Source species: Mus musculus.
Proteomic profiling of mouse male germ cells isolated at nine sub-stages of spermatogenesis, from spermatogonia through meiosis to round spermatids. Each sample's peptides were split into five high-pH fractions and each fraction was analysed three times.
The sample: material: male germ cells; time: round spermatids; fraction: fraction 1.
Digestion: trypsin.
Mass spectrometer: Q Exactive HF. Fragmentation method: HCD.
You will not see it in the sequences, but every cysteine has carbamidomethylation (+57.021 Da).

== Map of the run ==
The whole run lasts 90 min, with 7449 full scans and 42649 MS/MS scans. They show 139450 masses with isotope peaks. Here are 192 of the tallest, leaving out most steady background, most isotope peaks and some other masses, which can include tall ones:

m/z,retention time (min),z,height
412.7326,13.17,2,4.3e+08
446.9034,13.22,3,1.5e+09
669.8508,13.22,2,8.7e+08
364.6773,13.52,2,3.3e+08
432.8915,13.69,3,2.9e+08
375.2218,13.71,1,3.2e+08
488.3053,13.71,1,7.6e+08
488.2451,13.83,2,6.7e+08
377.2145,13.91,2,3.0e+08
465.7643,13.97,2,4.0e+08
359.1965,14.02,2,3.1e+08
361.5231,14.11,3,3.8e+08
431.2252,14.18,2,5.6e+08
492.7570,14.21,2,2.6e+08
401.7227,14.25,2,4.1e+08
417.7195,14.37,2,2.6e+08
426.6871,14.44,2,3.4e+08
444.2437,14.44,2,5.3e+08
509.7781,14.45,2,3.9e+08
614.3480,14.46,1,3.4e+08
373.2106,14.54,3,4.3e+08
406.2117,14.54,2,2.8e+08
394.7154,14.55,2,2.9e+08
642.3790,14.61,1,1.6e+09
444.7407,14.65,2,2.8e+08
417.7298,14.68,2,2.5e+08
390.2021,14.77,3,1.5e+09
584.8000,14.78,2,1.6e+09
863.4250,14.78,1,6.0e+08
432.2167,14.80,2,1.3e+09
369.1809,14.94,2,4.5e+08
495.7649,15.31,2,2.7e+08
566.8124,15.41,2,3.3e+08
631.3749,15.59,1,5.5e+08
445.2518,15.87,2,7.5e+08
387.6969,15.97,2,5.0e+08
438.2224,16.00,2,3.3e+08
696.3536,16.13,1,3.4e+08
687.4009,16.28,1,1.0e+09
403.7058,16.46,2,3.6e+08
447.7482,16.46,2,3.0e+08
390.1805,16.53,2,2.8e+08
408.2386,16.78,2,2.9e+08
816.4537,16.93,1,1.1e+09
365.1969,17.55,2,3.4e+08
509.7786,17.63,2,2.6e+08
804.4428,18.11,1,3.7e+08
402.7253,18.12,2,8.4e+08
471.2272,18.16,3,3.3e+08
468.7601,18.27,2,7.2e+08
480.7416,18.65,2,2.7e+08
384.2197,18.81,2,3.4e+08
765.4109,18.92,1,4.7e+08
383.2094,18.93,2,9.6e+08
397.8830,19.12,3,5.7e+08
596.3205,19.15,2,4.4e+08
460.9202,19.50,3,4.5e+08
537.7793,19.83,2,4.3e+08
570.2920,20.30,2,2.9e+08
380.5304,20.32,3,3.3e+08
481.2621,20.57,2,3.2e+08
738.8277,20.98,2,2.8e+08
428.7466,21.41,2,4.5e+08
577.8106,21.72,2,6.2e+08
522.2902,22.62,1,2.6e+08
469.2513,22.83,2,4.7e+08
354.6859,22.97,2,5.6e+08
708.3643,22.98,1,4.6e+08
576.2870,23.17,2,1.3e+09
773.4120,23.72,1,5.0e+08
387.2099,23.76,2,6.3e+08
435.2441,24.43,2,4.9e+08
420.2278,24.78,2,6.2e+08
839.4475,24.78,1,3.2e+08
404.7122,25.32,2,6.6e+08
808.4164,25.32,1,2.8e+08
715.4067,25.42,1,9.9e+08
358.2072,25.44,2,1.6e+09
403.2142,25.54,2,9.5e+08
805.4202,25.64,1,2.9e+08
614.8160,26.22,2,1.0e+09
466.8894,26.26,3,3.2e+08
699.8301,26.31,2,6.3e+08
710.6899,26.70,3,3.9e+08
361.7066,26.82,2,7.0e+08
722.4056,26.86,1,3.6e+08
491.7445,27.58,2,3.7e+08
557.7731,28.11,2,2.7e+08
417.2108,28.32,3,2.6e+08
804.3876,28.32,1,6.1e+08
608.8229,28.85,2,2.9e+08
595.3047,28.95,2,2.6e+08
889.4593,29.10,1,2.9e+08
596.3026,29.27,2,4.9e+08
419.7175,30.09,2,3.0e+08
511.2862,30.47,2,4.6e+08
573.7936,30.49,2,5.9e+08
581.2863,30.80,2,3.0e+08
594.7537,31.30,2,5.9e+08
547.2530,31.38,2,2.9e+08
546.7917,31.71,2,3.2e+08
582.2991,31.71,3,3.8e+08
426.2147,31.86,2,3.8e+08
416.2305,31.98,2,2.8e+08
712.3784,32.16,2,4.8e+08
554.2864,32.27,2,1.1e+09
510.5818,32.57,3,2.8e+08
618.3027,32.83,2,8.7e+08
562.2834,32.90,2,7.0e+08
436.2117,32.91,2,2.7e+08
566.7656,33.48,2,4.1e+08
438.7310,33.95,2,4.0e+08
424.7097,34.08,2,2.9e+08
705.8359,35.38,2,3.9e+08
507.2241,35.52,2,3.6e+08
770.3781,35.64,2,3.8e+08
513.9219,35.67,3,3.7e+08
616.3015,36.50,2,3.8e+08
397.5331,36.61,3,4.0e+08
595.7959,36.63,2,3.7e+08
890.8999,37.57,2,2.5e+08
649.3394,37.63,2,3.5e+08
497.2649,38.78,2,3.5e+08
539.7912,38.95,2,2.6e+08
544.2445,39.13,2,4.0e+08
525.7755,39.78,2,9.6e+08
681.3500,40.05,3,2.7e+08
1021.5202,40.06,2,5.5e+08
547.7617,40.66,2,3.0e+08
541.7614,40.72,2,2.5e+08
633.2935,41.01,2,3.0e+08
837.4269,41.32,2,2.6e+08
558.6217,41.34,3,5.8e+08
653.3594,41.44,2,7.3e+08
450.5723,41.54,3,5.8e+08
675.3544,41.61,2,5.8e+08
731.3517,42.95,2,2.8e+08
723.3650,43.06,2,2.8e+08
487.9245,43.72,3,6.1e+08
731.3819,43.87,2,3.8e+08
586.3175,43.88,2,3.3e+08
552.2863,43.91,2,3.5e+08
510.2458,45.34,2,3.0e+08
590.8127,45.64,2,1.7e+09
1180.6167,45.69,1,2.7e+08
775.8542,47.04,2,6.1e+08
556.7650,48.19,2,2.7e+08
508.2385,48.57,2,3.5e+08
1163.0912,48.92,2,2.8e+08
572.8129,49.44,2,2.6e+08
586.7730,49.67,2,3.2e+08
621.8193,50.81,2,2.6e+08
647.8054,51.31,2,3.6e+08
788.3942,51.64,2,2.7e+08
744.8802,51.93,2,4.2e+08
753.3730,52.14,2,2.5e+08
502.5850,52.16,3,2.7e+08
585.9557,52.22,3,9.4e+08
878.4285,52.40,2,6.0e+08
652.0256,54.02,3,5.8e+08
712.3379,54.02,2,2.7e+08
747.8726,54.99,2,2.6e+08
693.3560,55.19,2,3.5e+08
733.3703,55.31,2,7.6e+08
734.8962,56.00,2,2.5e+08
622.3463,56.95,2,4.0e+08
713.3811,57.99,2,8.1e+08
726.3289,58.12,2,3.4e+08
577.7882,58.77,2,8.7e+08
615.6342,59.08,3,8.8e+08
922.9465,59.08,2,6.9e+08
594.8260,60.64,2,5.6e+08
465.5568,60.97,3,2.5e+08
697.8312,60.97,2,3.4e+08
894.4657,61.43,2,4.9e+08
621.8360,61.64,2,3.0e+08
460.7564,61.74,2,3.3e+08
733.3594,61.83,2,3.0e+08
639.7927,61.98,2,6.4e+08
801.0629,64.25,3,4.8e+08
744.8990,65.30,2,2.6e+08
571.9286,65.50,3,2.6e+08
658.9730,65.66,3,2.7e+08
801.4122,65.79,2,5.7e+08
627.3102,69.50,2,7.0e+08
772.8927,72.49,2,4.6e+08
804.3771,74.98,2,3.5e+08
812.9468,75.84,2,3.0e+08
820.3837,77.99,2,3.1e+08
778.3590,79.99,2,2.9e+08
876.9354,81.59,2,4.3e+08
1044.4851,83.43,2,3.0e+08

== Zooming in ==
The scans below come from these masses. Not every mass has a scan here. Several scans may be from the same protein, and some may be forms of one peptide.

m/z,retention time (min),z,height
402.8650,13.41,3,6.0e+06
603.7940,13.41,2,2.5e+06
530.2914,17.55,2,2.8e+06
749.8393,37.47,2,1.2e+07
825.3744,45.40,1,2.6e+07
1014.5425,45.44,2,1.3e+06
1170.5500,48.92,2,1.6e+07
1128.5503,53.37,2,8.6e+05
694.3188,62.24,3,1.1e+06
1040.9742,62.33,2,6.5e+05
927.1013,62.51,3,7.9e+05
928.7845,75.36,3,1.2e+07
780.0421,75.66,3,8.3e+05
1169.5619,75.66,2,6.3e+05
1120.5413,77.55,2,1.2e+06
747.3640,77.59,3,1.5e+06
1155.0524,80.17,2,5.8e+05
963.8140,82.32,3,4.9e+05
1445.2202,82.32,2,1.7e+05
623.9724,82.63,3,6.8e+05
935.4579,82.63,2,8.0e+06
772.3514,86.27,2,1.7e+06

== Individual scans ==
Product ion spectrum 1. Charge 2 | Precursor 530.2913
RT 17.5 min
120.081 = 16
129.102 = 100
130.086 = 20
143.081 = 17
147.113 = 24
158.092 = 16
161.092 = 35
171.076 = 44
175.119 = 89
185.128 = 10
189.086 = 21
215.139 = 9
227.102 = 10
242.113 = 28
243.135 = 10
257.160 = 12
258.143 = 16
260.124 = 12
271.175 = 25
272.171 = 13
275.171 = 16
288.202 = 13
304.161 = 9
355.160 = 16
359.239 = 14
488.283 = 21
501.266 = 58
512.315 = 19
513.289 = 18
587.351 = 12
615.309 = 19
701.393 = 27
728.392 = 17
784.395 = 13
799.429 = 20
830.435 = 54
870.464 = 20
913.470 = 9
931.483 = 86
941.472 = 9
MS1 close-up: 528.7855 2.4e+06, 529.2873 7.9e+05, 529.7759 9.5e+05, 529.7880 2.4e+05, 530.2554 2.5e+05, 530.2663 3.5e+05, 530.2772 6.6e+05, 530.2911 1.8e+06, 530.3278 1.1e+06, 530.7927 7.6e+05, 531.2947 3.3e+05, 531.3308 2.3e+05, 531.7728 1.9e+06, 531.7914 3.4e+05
Likeliest peptide: KTENVEALR [99%]
Identified fragments: 158.092 [y1-NH3], 175.119 [y1], 271.175 [y2-NH3], 288.202 [y2], 359.239 [y3], 488.283 [y4], 587.351 [y5], 701.393 [y6], 830.435 [y7], 913.470 [y8-H2O], 931.483 [y8]
Likely co-fragmented peptide: TSAALNPEQK/2 at m/z 529.78, with 147.113 [y1], 189.086 [b2], 260.124 [b3], 275.171 [y2], 501.266 [y4], 615.309 [y5], 728.392 [y6], 799.429 [y7], 870.464 [y8]

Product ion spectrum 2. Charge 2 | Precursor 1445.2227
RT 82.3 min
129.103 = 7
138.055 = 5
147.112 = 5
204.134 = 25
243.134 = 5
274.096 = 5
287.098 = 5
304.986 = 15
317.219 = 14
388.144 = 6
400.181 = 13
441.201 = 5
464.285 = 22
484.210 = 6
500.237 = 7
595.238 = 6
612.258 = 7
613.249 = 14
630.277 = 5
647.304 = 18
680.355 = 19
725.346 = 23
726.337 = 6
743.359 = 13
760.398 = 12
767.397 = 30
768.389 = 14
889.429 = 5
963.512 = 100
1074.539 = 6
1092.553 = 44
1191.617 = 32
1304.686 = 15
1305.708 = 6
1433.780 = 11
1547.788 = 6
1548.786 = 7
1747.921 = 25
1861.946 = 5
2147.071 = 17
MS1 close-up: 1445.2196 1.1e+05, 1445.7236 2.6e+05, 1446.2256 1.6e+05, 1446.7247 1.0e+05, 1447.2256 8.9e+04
Likeliest peptide: ELSEGNIN[+0.9840]GNISLNEIVEPVSSEFIGK [40%]; alternatively ELSEGNINGNISLNEIVEPVSSEFIGK selected as M+1 [30%]; alternatively ELSEGNINGN[+0.9840]ISLNEIVEPVSSEFIGK [15%]
Identified fragments under the best match: 129.103 [y1-H2O], 147.112 [y1], 204.134 [y2], 243.134 [b2], 287.098 [internal N[+0.9840]GN], 317.219 [y3], 388.144 [internal SEGN], 400.181 [internal GNIN[+0.9840]], 441.201 [b4-H2O], 464.285 [y4], 500.237 [internal PVSSE], 612.258 [b6-H2O], 613.249 [b6-NH3], 630.277 [b6], 647.304 [internal PVSSEF], 680.355 [y6], 725.346 [b7-H2O], 726.337 [b7-NH3], 743.359 [b7], 767.397 [y7], 963.512 [y9], 1074.539 [y10-H2O], 1092.553 [y10], 1191.617 [y11], 1304.686 [y12], 1433.780 [y13], 1547.788 [y14], 1548.786 [y14 iso1], 1747.921 [y16], 2147.071 [y20]

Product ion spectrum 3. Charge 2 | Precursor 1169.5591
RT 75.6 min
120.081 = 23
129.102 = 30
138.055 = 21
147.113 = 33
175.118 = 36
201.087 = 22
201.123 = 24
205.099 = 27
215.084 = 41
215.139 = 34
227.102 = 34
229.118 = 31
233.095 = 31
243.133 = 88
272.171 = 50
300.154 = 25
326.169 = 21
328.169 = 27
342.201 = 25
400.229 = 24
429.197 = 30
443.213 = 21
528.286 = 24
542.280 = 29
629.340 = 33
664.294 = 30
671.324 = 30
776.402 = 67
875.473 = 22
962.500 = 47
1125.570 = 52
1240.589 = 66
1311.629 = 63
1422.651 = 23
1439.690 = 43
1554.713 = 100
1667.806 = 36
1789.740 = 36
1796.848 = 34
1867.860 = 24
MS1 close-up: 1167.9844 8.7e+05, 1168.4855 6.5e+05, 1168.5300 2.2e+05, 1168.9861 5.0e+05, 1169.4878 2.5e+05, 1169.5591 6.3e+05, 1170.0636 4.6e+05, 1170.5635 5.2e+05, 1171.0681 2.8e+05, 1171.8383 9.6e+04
Likeliest peptide: LEVEAEIDQADYSVFTQQPR [99%]
Identified fragments: 120.081 [imm(F)], 175.118 [y1], 201.087 [internal EA], 201.123 [internal EV-CO], 215.139 [a2], 229.118 [internal EV], 243.133 [b2], 272.171 [y2], 300.154 [internal VEA], 342.201 [b3], 400.229 [y3], 429.197 [internal EVEA], 443.213 [internal EAEI], 528.286 [y4], 542.280 [b5], 629.340 [y5], 671.324 [b6], 776.402 [y6], 875.473 [y7], 962.500 [y8], 1125.570 [y9], 1240.589 [y10], 1311.629 [y11], 1422.651 [y12-NH3], 1439.690 [y12], 1554.713 [y13], 1667.806 [y14], 1796.848 [y15], 1867.860 [y16]

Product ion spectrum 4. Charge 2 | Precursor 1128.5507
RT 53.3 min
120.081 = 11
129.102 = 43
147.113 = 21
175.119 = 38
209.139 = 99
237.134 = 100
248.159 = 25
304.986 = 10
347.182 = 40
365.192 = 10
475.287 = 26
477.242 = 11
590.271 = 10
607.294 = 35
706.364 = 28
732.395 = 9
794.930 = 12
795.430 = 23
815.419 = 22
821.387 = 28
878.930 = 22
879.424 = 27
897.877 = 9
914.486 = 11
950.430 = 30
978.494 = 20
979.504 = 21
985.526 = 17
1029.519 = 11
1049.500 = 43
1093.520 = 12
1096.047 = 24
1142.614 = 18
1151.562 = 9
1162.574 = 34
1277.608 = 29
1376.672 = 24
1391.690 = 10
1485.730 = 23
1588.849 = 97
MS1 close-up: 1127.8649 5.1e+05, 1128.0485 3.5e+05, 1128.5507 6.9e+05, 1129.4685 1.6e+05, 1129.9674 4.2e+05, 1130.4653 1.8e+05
Likeliest peptide: HVQNQVDEVIDVM[+15.9949]QENITK selected as M+1 [99%]
Identified fragments: 129.102 [y1-H2O], 147.113 [y1], 209.139 [a2], 237.134 [b2], 248.159 [y2], 347.182 [b3-H2O], 365.192 [b3], 475.287 [y4], 590.271 [b5-NH3], 607.294 [b5], 706.364 [b6], 732.395 [y6], 815.419 [y7-CH4SO], 821.387 [b7], 879.424 [y7], 950.430 [b8], 978.494 [y8], 979.504 [y8 iso1], 1029.519 [y9-CH4SO], 1049.500 [b9], 1093.520 [y9], 1096.047 [p-CH4SO²⁺], 1162.574 [b10], 1277.608 [b11], 1376.672 [b12]

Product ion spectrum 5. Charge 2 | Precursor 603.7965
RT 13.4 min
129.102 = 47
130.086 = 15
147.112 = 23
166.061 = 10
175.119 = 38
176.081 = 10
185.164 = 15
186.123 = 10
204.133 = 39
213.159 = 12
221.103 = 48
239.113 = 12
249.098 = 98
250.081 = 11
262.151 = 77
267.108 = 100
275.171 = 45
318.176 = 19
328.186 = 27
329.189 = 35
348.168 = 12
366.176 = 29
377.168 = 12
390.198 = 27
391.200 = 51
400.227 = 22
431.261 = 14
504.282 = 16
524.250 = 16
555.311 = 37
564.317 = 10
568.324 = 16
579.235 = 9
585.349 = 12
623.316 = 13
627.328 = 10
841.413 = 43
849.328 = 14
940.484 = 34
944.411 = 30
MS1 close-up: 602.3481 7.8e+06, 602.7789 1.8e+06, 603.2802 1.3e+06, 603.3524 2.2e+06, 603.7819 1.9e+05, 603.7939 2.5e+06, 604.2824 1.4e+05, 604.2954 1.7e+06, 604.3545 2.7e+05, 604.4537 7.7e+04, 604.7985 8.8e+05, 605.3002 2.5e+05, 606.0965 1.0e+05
Likeliest peptide: EHVGTDHLGNK [98%]
Identified fragments: 129.102 [y1-H2O], 130.086 [y1-NH3], 147.112 [y1], 239.113 [a2], 249.098 [b2-H2O], 267.108 [b2], 318.176 [y3], 348.168 [b3-H2O], 366.176 [b3], 431.261 [y4], 524.250 [b5], 568.324 [y5], 841.413 [y8], 940.484 [y9]

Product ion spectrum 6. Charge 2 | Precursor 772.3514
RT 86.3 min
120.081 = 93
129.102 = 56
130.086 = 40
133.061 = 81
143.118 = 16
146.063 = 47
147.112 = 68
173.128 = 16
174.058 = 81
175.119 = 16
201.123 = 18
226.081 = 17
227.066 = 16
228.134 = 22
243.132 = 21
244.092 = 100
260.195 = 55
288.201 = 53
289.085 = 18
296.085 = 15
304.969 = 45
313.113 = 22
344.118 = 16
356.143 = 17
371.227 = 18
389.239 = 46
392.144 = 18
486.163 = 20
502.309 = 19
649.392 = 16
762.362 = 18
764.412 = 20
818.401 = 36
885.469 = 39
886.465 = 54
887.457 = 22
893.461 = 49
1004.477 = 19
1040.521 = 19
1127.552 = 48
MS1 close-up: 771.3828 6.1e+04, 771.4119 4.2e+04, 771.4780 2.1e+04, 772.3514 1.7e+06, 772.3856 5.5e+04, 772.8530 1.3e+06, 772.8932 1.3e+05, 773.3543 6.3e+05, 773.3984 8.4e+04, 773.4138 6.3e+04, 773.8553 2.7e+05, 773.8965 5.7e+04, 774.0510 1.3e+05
Likeliest peptide: [+42.0106]-MDQSFEDFLELK [99%]
Identified fragments: 120.081 [imm(F)], 129.102 [y1-H2O], 130.086 [y1-NH3], 146.063 [a1], 147.112 [y1], 174.058 [b1], 243.132 [internal LE], 244.092 [internal DQ], 260.195 [y2], 289.085 [b2], 371.227 [y3-H2O], 389.239 [y3], 392.144 [internal FED], 486.163 [b4-H2O], 649.392 [y5], 764.412 [y6], 893.461 [y7], 1040.521 [y8], 1127.552 [y9]

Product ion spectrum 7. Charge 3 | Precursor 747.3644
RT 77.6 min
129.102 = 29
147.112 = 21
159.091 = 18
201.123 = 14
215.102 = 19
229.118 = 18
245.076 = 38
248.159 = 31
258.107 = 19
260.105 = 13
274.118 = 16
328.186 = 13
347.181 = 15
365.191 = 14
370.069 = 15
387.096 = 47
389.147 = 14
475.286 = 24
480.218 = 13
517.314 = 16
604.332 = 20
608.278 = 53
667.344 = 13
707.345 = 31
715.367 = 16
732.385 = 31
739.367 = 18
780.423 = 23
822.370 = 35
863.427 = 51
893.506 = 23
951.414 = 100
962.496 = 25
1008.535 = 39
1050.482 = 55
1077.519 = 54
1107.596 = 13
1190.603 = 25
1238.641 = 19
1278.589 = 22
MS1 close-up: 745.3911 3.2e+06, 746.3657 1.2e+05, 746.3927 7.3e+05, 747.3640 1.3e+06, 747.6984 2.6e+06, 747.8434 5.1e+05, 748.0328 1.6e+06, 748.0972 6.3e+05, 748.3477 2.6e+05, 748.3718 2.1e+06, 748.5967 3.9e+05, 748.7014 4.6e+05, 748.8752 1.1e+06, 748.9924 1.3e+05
Likeliest peptide: HVQN[+0.9840]QVDEVIDVMQENITK [98%]
Identified fragments: 129.102 [y1-H2O], 147.112 [y1], 201.123 [internal EV-CO], 215.102 [internal VD], 229.118 [internal EV], 245.076 [internal DE], 248.159 [y2], 258.107 [internal QE], 260.105 [internal MQ], 328.186 [internal VID], 347.181 [b3-H2O], 365.191 [b3], 389.147 [internal MQE], 475.286 [y4], 480.218 [b4], 604.332 [y5], 608.278 [b5], 707.345 [b6], 715.367 [y6-NH3], 732.385 [y6], 822.370 [b7], 863.427 [y7], 951.414 [b8], 962.496 [y8], 1050.482 [b9], 1077.519 [y9], 1190.603 [y10], 1278.589 [b11]

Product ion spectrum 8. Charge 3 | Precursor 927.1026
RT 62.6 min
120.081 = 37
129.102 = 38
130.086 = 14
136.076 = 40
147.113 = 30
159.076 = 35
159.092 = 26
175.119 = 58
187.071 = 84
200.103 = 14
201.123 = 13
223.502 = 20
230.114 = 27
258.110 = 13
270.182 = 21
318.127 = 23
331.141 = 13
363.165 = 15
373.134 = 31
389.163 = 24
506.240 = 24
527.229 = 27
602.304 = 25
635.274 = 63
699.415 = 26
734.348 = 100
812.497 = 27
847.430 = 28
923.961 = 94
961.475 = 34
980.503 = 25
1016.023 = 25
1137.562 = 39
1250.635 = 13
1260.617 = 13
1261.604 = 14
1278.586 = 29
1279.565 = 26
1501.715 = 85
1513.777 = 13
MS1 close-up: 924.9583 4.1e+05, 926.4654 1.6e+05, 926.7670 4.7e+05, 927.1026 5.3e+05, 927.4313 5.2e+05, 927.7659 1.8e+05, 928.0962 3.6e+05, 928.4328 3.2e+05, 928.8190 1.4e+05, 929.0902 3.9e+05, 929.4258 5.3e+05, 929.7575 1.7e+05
Likeliest peptide: DAADMNEALPGERPDTIHLEGLPCR selected as M+2 [90%]
Identified fragments: 159.076 [a2], 175.119 [y1], 187.071 [b2], 230.114 [a3], 258.110 [b3], 318.127 [y2-NH3], 373.134 [b4], 602.304 [y5], 923.961 [y16²⁺], 980.503 [y17²⁺], 1016.023 [y18²⁺], 1137.562 [y20²⁺]

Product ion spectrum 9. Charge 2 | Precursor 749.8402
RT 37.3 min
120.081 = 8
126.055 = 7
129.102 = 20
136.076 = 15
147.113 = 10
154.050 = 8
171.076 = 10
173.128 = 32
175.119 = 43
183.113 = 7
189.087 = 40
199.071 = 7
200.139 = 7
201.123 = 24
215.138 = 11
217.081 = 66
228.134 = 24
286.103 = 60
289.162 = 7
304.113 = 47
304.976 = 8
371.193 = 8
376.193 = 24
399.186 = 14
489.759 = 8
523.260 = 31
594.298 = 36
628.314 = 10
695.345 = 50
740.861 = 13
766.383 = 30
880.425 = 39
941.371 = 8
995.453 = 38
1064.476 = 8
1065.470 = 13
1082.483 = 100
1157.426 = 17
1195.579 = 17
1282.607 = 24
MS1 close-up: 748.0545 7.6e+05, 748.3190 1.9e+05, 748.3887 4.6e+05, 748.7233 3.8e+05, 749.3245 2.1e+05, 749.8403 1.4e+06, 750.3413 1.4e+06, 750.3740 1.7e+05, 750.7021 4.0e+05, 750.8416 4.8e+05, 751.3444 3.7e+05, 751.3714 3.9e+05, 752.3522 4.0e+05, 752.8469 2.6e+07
Likeliest peptide: SESLSDNATAFSNR [99%]
Identified fragments: 120.081 [imm(F)], 173.128 [internal SL-CO], 175.119 [y1], 183.113 [internal SL-H2O], 189.087 [a2], 199.071 [b2-H2O], 201.123 [internal SL], 217.081 [b2], 286.103 [b3-H2O], 289.162 [y2], 304.113 [b3], 376.193 [y3], 399.186 [b4-H2O], 523.260 [y4], 594.298 [y5], 695.345 [y6], 766.383 [y7], 880.425 [y8], 995.453 [y9], 1064.476 [y10-H2O], 1082.483 [y10], 1282.607 [y12]

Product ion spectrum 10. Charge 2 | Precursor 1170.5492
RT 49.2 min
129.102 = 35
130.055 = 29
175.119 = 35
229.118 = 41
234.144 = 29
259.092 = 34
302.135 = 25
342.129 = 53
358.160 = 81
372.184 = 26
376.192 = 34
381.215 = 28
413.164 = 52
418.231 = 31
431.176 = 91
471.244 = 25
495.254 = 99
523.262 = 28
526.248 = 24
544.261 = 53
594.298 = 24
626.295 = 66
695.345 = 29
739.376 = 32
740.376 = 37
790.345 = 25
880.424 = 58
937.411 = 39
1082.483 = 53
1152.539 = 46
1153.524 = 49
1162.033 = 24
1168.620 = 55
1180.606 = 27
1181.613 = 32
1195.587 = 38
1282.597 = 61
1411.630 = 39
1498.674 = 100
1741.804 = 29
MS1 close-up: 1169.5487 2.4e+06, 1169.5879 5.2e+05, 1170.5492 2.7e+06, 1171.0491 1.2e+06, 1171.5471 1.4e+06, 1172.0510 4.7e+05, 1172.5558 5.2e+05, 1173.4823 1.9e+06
Against scan 9, the neutral mass is about 841.42 Da heavier. Recurring here: scan 9's y1, y3, y4, y5, y6, y8, y10 and y12.
Likeliest peptide: LDELQDKSESLSDNATAFSNR [99%]
Identified fragments: 175.119 [y1], 229.118 [b2], 358.160 [b3], 376.192 [y3], 471.244 [b4], 523.262 [y4], 594.298 [y5], 695.345 [y6], 880.424 [y8], 1082.483 [y10], 1162.033 [p-NH3²⁺], 1282.597 [y12], 1411.630 [y13], 1498.674 [y14], 1741.804 [y16]

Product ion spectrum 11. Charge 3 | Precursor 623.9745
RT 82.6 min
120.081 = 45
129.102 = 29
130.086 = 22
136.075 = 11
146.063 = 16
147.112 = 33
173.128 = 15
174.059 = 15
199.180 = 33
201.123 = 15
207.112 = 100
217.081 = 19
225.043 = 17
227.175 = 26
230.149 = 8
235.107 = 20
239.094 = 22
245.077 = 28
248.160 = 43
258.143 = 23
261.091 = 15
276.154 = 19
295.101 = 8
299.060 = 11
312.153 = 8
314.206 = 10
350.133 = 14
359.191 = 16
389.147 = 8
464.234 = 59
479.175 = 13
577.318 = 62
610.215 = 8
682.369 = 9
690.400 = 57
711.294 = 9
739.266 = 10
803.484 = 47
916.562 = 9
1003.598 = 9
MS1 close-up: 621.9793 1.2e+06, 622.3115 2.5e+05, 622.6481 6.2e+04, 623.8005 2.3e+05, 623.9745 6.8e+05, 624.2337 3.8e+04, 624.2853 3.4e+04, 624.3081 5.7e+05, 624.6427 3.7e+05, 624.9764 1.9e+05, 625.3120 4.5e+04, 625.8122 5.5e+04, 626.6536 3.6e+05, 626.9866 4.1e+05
Likeliest peptide: SFDEMEQSLLILSETK [99%]
Identified fragments: 120.081 [imm(F)], 129.102 [y1-H2O], 130.086 [y1-NH3], 147.112 [y1], 173.128 [internal SL-CO], 199.180 [internal LL-CO], 201.123 [internal SL], 207.112 [a2], 217.081 [internal SE], 227.175 [internal LL], 230.149 [y2-H2O], 235.107 [b2], 245.077 [internal DE], 248.160 [y2], 261.091 [internal EM], 314.206 [internal SLL], 350.133 [b3], 359.191 [y3-H2O], 389.147 [internal MEQ], 464.234 [y4], 479.175 [b4], 577.318 [y5], 610.215 [b5], 690.400 [y6], 803.484 [y7], 916.562 [y8], 1003.598 [y9]

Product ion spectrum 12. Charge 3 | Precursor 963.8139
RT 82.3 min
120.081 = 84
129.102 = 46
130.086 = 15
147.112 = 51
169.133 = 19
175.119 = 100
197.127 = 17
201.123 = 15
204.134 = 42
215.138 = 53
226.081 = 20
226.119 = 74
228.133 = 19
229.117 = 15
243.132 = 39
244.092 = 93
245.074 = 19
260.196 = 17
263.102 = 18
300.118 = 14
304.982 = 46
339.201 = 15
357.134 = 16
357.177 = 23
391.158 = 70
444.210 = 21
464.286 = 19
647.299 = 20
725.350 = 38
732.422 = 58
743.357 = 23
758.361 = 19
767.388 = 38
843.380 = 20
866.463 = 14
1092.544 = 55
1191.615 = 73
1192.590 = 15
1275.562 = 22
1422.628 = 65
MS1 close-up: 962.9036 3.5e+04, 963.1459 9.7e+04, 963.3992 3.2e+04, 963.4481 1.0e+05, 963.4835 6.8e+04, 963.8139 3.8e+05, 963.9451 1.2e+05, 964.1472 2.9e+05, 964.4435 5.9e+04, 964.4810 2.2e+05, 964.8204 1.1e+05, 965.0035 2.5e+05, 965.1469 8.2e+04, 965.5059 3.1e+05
Likeliest peptide: ELSEGNIN[+0.9840]GNISLNEIVEPVSSEFIGK [55%]; alternatively ELSEGNINGNISLN[+0.9840]EIVEPVSSEFIGK [20%]; alternatively ELSEGNINGN[+0.9840]ISLNEIVEPVSSEFIGK [15%]
Identified fragments under the best match: 120.081 [imm(F)], 129.102 [y1-H2O], 130.086 [y1-NH3], 147.112 [y1], 204.134 [y2], 215.138 [a2], 243.132 [b2], 357.177 [internal LNE], 444.210 [internal SLNE], 464.286 [y4], 647.299 [internal PVSSEF], 725.350 [b7-H2O], 743.357 [b7], 767.388 [y7], 866.463 [y8], 1092.544 [y10], 1191.615 [y11]

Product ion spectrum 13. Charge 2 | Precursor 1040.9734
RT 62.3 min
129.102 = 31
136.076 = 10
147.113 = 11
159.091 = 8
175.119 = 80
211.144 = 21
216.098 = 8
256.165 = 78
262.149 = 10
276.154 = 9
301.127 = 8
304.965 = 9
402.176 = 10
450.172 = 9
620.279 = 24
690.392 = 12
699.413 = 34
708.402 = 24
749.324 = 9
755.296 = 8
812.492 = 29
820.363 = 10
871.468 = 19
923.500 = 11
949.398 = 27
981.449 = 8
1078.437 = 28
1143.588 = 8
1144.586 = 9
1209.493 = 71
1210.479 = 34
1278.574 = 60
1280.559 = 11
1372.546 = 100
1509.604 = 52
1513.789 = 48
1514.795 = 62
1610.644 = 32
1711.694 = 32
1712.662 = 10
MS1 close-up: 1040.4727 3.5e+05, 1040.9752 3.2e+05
Likeliest peptide: AALLTTHYMEEAEAVCDR selected as M+1 [99%]
Identified fragments: 136.076 [imm(Y)], 175.119 [y1], 256.165 [b3], 301.127 [internal HY], 402.176 [internal THY], 450.172 [y3], 620.279 [y5], 690.392 [b7-H2O], 708.402 [b7], 749.324 [y6], 755.296 [y12²⁺], 820.363 [y7], 871.468 [b8], 949.398 [y8], 1078.437 [y9], 1209.493 [y10], 1372.546 [y11], 1509.604 [y12], 1610.644 [y13], 1711.694 [y14]

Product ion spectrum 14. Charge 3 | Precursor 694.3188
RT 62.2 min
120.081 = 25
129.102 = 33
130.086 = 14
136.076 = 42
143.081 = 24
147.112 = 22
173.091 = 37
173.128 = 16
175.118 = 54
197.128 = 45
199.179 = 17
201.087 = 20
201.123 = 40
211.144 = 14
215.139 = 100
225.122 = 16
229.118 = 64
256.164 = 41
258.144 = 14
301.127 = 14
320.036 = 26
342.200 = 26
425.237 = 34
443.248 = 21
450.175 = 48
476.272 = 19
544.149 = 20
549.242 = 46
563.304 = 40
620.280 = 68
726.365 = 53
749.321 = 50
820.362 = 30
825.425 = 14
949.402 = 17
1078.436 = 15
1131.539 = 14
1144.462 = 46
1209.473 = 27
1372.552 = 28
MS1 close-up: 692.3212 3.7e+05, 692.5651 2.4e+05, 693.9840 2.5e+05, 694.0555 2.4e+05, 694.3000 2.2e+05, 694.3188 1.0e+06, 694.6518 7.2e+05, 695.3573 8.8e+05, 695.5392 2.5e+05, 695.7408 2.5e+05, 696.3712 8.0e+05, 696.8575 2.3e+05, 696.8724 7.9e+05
Likeliest peptide: AALLTTHYMEEAEAVCDR selected as M+1 [99%]
Identified fragments: 136.076 [imm(Y)], 143.081 [b2], 175.118 [y1], 256.164 [b3], 450.175 [y3], 549.242 [y4], 620.280 [y5], 749.321 [y6], 820.362 [y7], 949.402 [y8], 1078.436 [y9], 1131.539 [b10], 1209.473 [y10], 1372.552 [y11]

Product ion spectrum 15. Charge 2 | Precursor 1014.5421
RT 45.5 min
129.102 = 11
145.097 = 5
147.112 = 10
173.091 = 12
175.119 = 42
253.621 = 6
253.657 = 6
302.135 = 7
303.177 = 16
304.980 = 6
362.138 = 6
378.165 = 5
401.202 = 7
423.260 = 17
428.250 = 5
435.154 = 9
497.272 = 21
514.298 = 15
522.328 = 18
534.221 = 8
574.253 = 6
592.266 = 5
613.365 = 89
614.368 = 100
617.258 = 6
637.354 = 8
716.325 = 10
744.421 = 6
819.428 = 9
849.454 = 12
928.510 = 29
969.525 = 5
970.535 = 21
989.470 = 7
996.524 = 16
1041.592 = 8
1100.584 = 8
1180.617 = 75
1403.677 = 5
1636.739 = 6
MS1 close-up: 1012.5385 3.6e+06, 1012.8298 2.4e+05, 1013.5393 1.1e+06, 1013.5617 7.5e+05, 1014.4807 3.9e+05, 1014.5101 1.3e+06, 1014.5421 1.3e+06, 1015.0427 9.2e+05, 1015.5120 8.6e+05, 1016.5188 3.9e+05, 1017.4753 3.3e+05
Likeliest peptide: LGKETSEELLPSPTATQVK [90%]
Identified fragments: 129.102 [y1-H2O], 147.112 [y1], 428.250 [b4], 744.421 [y7], 928.510 [y9], 1041.592 [y10], 1100.584 [b10], 1180.617 [b11-NH3]

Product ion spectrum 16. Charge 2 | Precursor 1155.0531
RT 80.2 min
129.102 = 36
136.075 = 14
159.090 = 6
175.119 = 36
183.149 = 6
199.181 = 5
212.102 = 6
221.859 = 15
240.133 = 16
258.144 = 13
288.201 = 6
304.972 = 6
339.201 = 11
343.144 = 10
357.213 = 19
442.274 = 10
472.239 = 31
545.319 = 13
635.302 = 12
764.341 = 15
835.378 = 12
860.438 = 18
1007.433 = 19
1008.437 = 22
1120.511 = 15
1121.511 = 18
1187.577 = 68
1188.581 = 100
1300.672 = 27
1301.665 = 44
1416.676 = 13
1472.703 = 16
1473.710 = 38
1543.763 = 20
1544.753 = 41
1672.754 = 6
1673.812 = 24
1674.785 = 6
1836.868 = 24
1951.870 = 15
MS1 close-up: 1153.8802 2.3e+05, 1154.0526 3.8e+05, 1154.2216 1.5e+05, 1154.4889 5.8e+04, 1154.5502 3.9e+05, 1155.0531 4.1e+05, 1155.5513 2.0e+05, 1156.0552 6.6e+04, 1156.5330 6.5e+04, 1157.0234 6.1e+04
Likeliest peptide: KEVDYEAGDIPTEWEAWIR selected as M+2 [99%]
Identified fragments: 136.075 [imm(Y)], 159.090 [imm(W)], 175.119 [y1], 240.133 [b2-H2O], 258.144 [b2], 288.201 [y2], 339.201 [b3-H2O], 357.213 [b3], 472.239 [b4], 545.319 [y4], 635.302 [b5], 764.341 [b6], 835.378 [b7], 860.438 [y6], 1007.433 [b9], 1008.437 [b9 iso1], 1120.511 [b10], 1121.511 [b10 iso1], 1187.577 [y9], 1188.581 [y9 iso1], 1300.672 [y10], 1301.665 [y10 iso1], 1472.703 [y12], 1473.710 [y12 iso1], 1543.763 [y13]

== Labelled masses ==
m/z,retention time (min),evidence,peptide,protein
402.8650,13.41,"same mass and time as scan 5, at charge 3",EHVGTDHLGNK,Ndufaf2
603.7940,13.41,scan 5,EHVGTDHLGNK,Ndufaf2
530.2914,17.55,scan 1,KTENVEALR,Abca5
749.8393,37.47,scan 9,SESLSDNATAFSNR,Vamp4
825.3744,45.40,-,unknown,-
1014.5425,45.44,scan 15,LGKETSEELLPSPTATQVK,Ndufaf2
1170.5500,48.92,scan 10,LDELQDKSESLSDNATAFSNR,Vamp4
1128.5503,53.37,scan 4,HVQNQVDEVIDVM[+15.9949]QENITK selected as M+1,Vamp4
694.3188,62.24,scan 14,AALLTTHYMEEAEAVCDR selected as M+1,Abca5
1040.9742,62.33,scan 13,AALLTTHYMEEAEAVCDR selected as M+1,Abca5
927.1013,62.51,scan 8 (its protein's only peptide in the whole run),DAADMNEALPGERPDTIHLEGLPCR selected as M+2,Akap17a (rests on one peptide)
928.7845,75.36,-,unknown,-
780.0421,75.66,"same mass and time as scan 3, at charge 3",LEVEAEIDQADYSVFTQQPR,Abca5
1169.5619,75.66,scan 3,LEVEAEIDQADYSVFTQQPR,Abca5
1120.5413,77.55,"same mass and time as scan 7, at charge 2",HVQN[+0.9840]QVDEVIDVMQENITK,Vamp4
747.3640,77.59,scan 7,HVQN[+0.9840]QVDEVIDVMQENITK,Vamp4
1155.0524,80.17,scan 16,KEVDYEAGDIPTEWEAWIR selected as M+2,Ndufaf2
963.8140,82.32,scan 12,ELSEGNIN[+0.9840]GNISLNEIVEPVSSEFIGK (uncertain),Abca5
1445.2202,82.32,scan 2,ELSEGNIN[+0.9840]GNISLNEIVEPVSSEFIGK (uncertain),Abca5
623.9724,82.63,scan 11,SFDEMEQSLLILSETK,Abca5
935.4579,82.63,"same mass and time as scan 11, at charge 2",SFDEMEQSLLILSETK,Abca5
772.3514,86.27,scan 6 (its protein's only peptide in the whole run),[+42.0106]-MDQSFEDFLELK,Slc6a21 (rests on one peptide)

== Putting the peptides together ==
- Scans 1, 2, 3, 11, 12, 13 and 14: 5 peptides of Cholesterol transporter ABCA5 (Abca5, Q8K448). These scans cover residues 449-475, 490-498, 788-807, 815-830 and 1485-1502 of its 1642 residues.
- Scans 4, 7, 9 and 10: 3 peptides of Vesicle-associated membrane protein 4 (Vamp4, O70480). These scans cover residues 55-73 and 81-101 of its 141 residues.
- Scans 5, 15 and 16: 3 peptides of NADH dehydrogenase [ubiquinone] 1 alpha subcomplex assembly factor 2 (Ndufaf2, Q59J78). These scans cover residues 21-31, 58-76 and 111-129 of its 168 residues.